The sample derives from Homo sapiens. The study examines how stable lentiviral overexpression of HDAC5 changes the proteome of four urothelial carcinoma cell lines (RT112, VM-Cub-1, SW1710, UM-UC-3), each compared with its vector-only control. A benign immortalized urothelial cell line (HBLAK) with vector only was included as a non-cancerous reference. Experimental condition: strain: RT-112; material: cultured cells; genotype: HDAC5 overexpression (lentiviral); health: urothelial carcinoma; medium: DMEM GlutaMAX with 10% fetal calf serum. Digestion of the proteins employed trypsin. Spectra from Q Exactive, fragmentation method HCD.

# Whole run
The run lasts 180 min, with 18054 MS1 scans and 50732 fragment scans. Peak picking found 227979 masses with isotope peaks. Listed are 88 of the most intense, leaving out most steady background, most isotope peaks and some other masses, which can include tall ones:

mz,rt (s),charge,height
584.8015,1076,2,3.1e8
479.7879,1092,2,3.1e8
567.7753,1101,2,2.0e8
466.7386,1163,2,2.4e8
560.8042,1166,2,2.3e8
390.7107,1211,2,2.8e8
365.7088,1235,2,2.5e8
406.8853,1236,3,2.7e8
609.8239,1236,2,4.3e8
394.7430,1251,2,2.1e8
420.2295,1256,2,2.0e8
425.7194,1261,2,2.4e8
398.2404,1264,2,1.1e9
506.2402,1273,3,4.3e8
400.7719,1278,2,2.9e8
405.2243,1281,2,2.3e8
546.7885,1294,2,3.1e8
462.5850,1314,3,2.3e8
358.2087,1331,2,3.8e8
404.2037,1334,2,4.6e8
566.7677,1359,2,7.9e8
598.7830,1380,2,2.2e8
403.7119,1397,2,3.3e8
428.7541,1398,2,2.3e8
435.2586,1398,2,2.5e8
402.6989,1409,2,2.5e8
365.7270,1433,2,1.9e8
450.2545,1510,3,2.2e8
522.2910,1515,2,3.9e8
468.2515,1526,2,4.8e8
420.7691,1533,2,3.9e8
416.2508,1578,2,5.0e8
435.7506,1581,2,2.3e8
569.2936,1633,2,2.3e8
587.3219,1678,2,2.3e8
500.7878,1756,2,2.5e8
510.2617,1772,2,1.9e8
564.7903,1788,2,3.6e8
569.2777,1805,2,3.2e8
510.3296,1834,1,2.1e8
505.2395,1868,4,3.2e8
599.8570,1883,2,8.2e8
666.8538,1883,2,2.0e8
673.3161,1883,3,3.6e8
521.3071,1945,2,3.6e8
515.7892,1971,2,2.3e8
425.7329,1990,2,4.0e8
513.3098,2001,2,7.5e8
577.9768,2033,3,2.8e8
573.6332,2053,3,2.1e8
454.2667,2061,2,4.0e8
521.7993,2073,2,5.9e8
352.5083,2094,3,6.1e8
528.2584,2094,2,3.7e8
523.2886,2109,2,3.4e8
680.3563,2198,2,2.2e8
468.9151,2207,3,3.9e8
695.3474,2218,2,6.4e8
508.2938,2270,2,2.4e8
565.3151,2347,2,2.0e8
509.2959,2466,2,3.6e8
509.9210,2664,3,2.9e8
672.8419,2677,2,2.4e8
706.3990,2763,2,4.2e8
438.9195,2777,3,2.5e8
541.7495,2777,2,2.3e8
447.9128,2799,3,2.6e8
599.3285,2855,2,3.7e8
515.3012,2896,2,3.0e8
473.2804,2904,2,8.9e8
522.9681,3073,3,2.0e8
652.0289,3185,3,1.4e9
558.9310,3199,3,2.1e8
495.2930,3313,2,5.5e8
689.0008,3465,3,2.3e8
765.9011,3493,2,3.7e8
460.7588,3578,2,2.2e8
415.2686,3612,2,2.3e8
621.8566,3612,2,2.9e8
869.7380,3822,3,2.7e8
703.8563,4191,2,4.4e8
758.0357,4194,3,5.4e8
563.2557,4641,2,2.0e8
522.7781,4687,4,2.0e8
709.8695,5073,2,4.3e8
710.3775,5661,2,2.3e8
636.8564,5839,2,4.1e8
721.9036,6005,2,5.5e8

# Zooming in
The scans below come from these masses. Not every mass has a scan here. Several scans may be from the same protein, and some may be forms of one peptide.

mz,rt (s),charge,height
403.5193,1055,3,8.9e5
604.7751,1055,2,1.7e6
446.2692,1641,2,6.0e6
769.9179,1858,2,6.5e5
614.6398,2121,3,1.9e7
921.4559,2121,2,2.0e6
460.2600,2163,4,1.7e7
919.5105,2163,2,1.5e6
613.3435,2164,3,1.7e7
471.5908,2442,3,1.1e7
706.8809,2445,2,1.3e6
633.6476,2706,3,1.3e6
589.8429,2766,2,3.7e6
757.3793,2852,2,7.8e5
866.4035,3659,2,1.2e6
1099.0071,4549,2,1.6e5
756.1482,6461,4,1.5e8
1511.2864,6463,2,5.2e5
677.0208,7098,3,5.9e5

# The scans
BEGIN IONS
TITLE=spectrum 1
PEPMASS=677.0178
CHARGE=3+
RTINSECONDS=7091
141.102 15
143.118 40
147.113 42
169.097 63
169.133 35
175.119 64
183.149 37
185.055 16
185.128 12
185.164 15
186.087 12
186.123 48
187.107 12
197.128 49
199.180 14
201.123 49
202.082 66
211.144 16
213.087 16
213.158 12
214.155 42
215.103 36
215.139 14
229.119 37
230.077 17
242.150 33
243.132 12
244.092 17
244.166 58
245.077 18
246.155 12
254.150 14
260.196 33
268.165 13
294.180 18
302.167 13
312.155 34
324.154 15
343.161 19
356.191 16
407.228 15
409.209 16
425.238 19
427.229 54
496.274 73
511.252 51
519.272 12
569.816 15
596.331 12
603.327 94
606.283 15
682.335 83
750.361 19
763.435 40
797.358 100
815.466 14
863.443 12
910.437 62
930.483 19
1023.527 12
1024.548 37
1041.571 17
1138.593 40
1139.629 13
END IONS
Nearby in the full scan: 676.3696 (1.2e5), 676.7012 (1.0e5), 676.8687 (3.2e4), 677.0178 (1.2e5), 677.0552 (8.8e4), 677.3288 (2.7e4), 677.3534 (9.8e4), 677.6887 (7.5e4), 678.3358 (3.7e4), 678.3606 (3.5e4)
Peak identities: 175.119 y_1 +R, 246.155 y_2 +A, 519.272 y_4 +C(+57.02)L, 682.335 y_5 +Y, 797.358 y_6 +D, 910.437 y_7 +L, 1023.527 y_8 +L, 213.087 b_2 +DP, 312.155 b_3 +V, 425.238 b_4 +L, 496.274 b_5 +A, 763.435 b_8 +PAV, 407.228 b_4-H2O, 244.092 int(GAD), 268.165 int(PAV), 343.161 int(VGAD), 511.252 int(PAVGAD)
Call: DPVLAPAVGADLLDYC(+57.02)LAR
Match probability: 99%

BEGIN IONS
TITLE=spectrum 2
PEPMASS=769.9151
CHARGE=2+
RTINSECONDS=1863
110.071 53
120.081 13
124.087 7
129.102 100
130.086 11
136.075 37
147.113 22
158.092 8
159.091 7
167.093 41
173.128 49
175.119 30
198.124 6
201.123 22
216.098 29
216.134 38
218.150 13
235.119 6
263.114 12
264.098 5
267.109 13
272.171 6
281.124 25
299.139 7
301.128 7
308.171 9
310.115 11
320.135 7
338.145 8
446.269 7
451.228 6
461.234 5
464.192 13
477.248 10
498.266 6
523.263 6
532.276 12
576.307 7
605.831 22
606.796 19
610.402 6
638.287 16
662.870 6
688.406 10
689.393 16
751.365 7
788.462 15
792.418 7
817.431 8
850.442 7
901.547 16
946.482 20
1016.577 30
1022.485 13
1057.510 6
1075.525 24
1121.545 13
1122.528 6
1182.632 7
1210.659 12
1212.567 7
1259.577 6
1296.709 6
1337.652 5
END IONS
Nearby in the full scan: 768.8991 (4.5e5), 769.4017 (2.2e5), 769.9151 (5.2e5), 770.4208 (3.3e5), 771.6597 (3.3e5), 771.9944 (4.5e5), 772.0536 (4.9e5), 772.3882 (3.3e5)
Peak identities: 175.119 y_1 +R, 477.248 y_5, 576.307 y_6 +V, 689.393 y_7 +L, 788.462 y_8 +V, 901.547 y_9 +I, 1016.577 y_10 +D, 1210.659 y_11 +H(+57.02), 605.831 y_11++, 216.098 b_2 +SQ, 523.263 b_4 +IH(+57.02), 638.287 b_5 +D, 751.365 b_6 +I, 850.442 b_7 +V, 158.092 y_1-NH3, 110.071 imm. H
Call: SQIH(+57.02)DIVLVGGSTR
Match probability: 90%

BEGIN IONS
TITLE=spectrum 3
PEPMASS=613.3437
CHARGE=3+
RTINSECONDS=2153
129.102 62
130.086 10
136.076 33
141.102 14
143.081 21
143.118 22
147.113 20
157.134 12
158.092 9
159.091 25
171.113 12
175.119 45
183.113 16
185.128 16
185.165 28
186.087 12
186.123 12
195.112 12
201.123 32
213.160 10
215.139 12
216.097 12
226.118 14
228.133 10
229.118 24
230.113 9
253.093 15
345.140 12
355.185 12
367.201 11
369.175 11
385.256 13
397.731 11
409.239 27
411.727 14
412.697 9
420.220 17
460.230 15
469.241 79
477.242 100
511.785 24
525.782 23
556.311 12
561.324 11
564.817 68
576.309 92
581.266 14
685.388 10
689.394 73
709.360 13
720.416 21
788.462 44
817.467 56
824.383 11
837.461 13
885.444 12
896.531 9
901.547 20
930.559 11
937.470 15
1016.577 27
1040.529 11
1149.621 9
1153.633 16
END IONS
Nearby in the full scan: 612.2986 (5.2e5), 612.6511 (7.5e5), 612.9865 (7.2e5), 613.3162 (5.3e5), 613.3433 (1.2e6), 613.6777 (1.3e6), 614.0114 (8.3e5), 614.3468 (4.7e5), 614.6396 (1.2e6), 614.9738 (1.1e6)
Relative to scan 2, the neutral mass is about 299.19 Da heavier. The peaks in common include scan 2's y_1, y_5, y_6, y_7, y_8, y_9 and y_10. Moved by the same mass: scan 2's b_5 to 937.470 (b_8 here), b_7 to 1149.621 (b_10 here).
Peak identities: 175.119 y_1 +R, 420.220 y_4 +GST, 477.242 y_5 +G, 576.309 y_6 +V, 689.394 y_7 +L, 788.462 y_8 +V, 901.547 y_9 +I, 1016.577 y_10 +D, 1153.633 y_11 +H, 229.118 b_2 +LD, 685.388 b_6, 411.727 b_7++ +H, 937.470 b_8 +D, 469.241 b_8++, 525.782 b_9++ +I, 1149.621 b_10 +V, 158.092 y_1-NH3, 460.230 b_8-H2O++, 201.123 a_2, 185.165 int(IV-CO), 213.160 int(IV), 216.097 int(SQ), 253.093 int(HD)
Call: LDKSQIHDIVLVGGSTR
Match probability: 99%

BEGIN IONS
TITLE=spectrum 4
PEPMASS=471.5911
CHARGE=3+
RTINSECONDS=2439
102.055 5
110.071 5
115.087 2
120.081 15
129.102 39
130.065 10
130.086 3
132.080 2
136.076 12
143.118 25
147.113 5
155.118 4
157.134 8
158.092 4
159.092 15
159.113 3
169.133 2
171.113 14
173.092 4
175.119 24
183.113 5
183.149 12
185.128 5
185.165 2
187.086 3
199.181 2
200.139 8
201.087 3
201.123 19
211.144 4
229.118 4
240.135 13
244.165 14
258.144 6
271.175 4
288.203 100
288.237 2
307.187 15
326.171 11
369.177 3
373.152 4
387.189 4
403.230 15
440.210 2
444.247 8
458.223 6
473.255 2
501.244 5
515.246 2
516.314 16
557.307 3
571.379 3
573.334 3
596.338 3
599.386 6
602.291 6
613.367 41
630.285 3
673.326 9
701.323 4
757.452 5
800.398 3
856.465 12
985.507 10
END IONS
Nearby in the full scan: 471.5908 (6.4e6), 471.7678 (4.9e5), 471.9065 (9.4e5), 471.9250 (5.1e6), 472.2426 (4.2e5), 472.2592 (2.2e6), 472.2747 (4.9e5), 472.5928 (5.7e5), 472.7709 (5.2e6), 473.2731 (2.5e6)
Peak identities: 175.119 y_1 +R, 288.203 y_2 +I, 403.230 y_3 +D, 516.314 y_4 +L, 613.367 y_5 +P, 307.187 y_5++, 856.465 y_7 +GW, 985.507 y_8 +E, 557.307 y_9++ +K, 171.113 b_2 +VA, 800.398 b_7, 158.092 y_1-NH3, 271.175 y_2-NH3, 596.338 y_5-NH3, 143.118 a_2, 173.092 int(AE-CO), 183.149 int(PL-CO), 201.087 int(AE), 201.123 int(LD-CO), 211.144 int(PL), 229.118 int(LD), 240.135 int(EK-H2O), 258.144 int(EK), 326.171 int(PLD), 369.177 int(EKE-H2O), 373.152 int(EGW), 387.189 int(EKE), 458.223 int(AEKE), 501.244 int(KEGW), 102.055 imm. E, 159.092 imm. W
Call: VAEKEGWPLDIR
Match probability: 99%

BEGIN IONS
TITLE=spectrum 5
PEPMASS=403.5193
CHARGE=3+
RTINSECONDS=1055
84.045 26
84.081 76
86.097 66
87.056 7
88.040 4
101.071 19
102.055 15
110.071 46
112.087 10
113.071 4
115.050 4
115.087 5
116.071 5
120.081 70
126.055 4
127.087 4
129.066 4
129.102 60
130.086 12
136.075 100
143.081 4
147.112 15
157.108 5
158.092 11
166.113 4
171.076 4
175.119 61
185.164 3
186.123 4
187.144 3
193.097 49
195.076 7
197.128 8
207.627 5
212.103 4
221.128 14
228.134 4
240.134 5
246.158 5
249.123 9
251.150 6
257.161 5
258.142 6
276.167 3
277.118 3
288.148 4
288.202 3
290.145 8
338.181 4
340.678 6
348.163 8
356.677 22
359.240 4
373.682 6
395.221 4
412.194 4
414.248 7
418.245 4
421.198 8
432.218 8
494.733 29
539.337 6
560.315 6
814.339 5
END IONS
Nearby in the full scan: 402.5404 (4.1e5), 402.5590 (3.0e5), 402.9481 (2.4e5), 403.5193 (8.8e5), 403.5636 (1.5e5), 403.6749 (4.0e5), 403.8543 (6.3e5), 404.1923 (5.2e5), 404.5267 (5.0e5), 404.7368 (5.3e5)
Peak identities: 175.119 y_1 +R, 290.145 y_2 +D, 288.148 y_4++ +RE, 356.677 y_5++ +H, 421.198 y_6++ +E, 494.733 y_7++ +F, 157.108 y_1-H2O, 158.092 y_1-NH3, 348.163 y_5-NH3++, 412.194 y_6-H2O++, 193.097 a_2, 249.123 int(FE-CO), 277.118 int(FE), 84.045 imm. E-H2O, 88.040 imm. D, 102.055 imm. E, 110.071 imm. H, 112.087 imm. R-NH3, 120.081 imm. F, 136.075 imm. Y
Call: GYFEHREDR
Match probability: 99%

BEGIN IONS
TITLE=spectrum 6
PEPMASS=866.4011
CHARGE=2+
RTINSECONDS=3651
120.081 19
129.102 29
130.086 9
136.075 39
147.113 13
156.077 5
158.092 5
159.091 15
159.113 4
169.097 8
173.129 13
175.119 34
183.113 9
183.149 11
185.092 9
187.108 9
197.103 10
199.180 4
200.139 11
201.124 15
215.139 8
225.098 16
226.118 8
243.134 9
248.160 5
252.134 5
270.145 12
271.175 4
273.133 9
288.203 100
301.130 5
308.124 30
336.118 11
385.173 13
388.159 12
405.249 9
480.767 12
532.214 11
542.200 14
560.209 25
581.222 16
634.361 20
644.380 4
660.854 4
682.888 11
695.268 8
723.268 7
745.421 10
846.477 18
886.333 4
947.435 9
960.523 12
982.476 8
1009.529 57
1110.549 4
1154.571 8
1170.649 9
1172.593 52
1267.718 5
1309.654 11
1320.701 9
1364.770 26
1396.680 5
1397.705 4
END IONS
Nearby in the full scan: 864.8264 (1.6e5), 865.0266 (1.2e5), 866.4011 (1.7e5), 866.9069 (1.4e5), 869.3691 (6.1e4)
Peak identities: 175.119 y_1 +R, 288.203 y_2 +L, 644.380 y_5 +IQD, 745.421 y_6 +T, 846.477 y_7 +T, 1009.529 y_8 +Y, 1172.593 y_9 +Y, 1309.654 y_10 +H, 1396.680 y_11 +S, 336.118 b_2 +(+57.02)-DY, 560.209 b_4 +SH, 723.268 b_5 +Y, 886.333 b_6 +Y, 158.092 y_1-NH3, 271.175 y_2-NH3, 1154.571 y_9-H2O, 542.200 b_4-H2O, 308.124 a_2, 532.214 a_4, 197.103 int(SH-CO), 215.139 int(TI), 225.098 int(SH), 273.133 int(HY-CO), 301.130 int(HY), 388.159 int(YSH), 136.075 imm. Y
Call: (+57.02)-DYSHYYTTIQDLR
Match probability: 70%
Other candidates: something unlisted (30%)

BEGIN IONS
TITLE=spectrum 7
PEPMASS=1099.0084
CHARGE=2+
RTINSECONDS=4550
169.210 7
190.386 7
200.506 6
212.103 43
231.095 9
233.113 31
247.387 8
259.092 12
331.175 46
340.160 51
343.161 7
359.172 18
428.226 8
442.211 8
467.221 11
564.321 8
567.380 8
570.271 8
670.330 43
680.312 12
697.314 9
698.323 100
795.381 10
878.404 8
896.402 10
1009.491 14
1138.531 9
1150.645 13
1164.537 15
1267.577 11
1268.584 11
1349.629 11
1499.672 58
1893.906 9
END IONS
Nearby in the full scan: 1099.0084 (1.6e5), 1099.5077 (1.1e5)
Peak identities: 233.113 y_2 +VD, 1499.672 y_16, 212.103 b_3 +PGG, 359.172 b_4 +F, 570.271 b_7 +PGG, 698.323 b_9 +GA, 795.381 b_10 +P, 1164.537 b_15, 680.312 b_9-H2O, 331.175 a_4, 670.330 a_9, 231.095 int(EE-CO), 259.092 int(EE), 340.160 int(PGGGA), 343.161 int(SGPT), 467.221 int(PPSGGA)
Call: PGGFPGGGAPPSGGASSGPTIEEVD
Match probability: 90%

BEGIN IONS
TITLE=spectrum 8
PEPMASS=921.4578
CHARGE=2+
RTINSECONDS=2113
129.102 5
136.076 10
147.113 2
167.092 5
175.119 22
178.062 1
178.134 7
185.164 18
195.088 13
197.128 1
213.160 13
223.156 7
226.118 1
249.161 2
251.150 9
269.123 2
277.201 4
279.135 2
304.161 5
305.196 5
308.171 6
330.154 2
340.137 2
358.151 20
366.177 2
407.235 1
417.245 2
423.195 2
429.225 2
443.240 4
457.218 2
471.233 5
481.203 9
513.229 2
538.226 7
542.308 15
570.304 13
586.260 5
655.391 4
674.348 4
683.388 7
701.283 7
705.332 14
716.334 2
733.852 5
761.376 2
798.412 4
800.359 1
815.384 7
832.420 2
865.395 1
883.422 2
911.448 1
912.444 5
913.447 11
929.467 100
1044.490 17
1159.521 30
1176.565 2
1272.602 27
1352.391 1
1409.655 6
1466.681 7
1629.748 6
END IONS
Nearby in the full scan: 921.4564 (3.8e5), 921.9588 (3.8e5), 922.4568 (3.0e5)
Peak identities: 175.119 y_1 +R, 304.161 y_2 +E, 417.245 y_3 +I, 674.348 y_5 +QE, 761.376 y_6 +S, 832.420 y_7 +A, 929.467 y_8 +P, 1044.490 y_9 +D, 1159.521 y_10 +D, 1272.602 y_11 +L, 1409.655 y_12 +H, 705.332 y_12++, 1466.681 y_13 +G, 733.852 y_13++, 1629.748 y_14 +Y, 815.384 y_14++, 213.160 b_2 +IV, 570.304 b_5 +YGH, 683.388 b_6 +L, 798.412 b_7 +D, 913.447 b_8 +D, 457.218 b_8++, 911.448 y_8-H2O, 185.164 a_2, 542.308 a_5, 655.391 a_6, 912.444 p-H2O++, 167.092 int(GH-CO), 195.088 int(GH), 223.156 int(HL-CO), 251.150 int(HL), 308.171 int(GHL), 358.151 int(YGH), 366.177 int(HLD), 423.195 int(GHLD), 471.233 int(YGHL), 481.203 int(HLDD), 513.229 int(PASQE), 136.076 imm. Y
Call: IVYGHLDDPASQEIER
Match probability: 99%

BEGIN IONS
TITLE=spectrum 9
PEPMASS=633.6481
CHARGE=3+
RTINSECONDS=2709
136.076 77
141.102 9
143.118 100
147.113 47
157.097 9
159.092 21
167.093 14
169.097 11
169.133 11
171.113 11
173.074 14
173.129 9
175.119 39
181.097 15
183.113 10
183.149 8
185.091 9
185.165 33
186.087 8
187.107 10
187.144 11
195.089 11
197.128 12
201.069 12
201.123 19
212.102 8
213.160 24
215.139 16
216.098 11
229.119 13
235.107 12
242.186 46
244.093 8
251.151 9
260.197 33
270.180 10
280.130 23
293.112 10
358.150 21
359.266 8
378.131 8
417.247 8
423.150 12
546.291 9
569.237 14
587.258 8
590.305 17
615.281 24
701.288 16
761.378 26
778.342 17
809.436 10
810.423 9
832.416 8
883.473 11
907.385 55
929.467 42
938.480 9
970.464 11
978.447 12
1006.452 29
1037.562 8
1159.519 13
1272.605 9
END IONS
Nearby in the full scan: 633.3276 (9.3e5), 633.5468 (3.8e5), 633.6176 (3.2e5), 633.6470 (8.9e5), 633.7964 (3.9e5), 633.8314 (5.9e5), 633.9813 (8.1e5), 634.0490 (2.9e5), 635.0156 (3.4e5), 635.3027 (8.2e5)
Compared with scan 8, the neutral mass is about 57.02 Da heavier. The peaks in common include scan 8's y_1, y_3, y_6, y_7, y_8, y_10 and y_11. Moved by the same mass: scan 8's b_2 to 270.180, b_8 to 970.464.
Peak identities: 175.119 y_1 +R, 417.247 y_3 +IE, 546.291 y_4 +E, 761.378 y_6 +SQ, 832.416 y_7 +A, 929.467 y_8 +P, 1159.519 y_10 +DD, 1272.605 y_11 +L, 171.113 b_1 +(+57.02)-I, 270.180 b_2 +V, 970.464 b_8, 143.118 a_1, 242.186 a_2, 358.150 int(YGH), 136.076 imm. Y
Call: (+57.02)-IVYGHLDDPASQEIER
Match probability: 70%
Other candidates: IVYGH(+57.02)LDDPASQEIER (15%); something unlisted (15%)

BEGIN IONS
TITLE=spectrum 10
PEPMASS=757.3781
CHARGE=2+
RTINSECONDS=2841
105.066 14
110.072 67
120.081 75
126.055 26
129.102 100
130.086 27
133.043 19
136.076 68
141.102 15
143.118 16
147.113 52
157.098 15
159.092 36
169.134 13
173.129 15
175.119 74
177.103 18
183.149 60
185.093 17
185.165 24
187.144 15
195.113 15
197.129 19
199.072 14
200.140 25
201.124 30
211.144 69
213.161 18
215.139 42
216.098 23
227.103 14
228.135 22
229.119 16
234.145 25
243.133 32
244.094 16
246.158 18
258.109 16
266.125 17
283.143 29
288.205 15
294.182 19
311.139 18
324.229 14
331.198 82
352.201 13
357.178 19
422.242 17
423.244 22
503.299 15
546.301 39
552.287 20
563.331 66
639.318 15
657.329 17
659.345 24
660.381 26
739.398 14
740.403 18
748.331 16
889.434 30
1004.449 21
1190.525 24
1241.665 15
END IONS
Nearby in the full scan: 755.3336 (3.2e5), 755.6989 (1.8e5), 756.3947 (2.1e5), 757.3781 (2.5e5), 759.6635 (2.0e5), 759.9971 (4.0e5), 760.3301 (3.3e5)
Peak identities: 147.113 y_1 +K, 234.145 y_2 +S, 331.198 y_3 +P, 748.331 y_7, 1004.449 y_9 +QQ, 1190.525 y_10 +W, 211.144 b_2 +LP, 324.229 b_3 +L, 129.102 y_1-H2O, 130.086 y_1-NH3, 183.149 a_2, 133.043 imm. C(cam), 159.092 imm. W
Call: LPLWQQAC(+57.02)ADPSK
Match probability: 99%

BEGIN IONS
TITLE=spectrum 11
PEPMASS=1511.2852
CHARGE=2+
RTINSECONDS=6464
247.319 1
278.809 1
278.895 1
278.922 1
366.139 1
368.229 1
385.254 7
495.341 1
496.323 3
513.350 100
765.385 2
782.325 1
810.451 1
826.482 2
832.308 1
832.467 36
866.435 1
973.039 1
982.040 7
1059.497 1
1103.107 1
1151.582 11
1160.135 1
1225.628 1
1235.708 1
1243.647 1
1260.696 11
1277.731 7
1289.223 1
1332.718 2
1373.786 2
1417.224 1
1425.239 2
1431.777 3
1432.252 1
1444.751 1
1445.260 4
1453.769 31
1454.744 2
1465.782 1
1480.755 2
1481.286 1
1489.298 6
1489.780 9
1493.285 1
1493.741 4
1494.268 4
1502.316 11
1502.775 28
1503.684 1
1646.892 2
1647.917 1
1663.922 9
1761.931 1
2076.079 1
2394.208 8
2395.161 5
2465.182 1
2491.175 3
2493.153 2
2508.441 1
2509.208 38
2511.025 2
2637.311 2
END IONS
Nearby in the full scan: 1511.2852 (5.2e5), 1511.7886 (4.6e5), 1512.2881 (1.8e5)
Peak identities: 385.254 y_3 +PLR, 513.350 y_4 +K, 826.482 y_7 +PTD, 1277.731 y_11, 1663.922 y_14 +C(+57.02)IL, 832.467 y_14++, 982.040 y_17++ +ALD, 1103.107 y_19++ +LE, 1260.696 y_22++ +TTL, 1332.718 y_24++ +SG, 1453.769 y_27++ +GNA, 1059.497 b_11, 2394.208 b_23, 2509.208 b_24 +D, 2637.311 b_25 +K, 368.229 y_3-NH3, 495.341 y_4-H2O, 496.323 y_4-NH3, 1373.786 y_12-NH3, 1646.892 y_14-NH3, 1761.931 y_15-NH3, 973.039 y_17-H2O++, 1444.751 y_27-H2O++, 1445.260 y_27-NH3++, 1502.775 p-NH3++
Call: DGNASGTTLLEALDC(+57.02)ILPPTRPTDKPLR
Match probability: 90%

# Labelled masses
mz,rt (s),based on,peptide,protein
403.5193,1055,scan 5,GYFEHREDR,HNRNPUL1
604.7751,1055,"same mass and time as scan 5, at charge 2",GYFEHREDR,HNRNPUL1
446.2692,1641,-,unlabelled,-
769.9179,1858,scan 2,SQIH(+57.02)DIVLVGGSTR,HSPA8
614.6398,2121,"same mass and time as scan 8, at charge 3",IVYGHLDDPASQEIER,ACO2
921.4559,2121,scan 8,IVYGHLDDPASQEIER,ACO2
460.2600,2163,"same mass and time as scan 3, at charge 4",LDKSQIHDIVLVGGSTR,HSPA8
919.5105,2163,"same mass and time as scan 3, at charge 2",LDKSQIHDIVLVGGSTR,HSPA8
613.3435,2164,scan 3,LDKSQIHDIVLVGGSTR,HSPA8
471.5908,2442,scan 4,VAEKEGWPLDIR,ACO2
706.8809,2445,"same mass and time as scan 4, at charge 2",VAEKEGWPLDIR,ACO2
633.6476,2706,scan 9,(+57.02)-IVYGHLDDPASQEIER (site uncertain),ACO2
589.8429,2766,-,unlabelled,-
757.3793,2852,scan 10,LPLWQQAC(+57.02)ADPSK,BAIAP2
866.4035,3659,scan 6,(+57.02)-DYSHYYTTIQDLR (uncertain),"KRT19 (or a close relative), if the peptide is right"
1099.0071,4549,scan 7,PGGFPGGGAPPSGGASSGPTIEEVD,HSPA8
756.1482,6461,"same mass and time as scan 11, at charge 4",DGNASGTTLLEALDC(+57.02)ILPPTRPTDKPLR,EEF1A1 (or a close relative)
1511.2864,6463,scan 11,DGNASGTTLLEALDC(+57.02)ILPPTRPTDKPLR,EEF1A1 (or a close relative)
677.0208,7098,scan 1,DPVLAPAVGADLLDYC(+57.02)LAR,URB1

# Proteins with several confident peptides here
- Scans 2, 3 and 7: 3 peptides of Heat shock cognate 71 kDa protein (HSPA8, P11142). These scans cover residues 326-342 and 622-646 of its 646 residues.
- Scans 4, 8 and 9: 2 peptides of Aconitate hydratase, mitochondrial (ACO2, Q99798). These scans cover residues 69-84 and 367-378 of its 780 residues.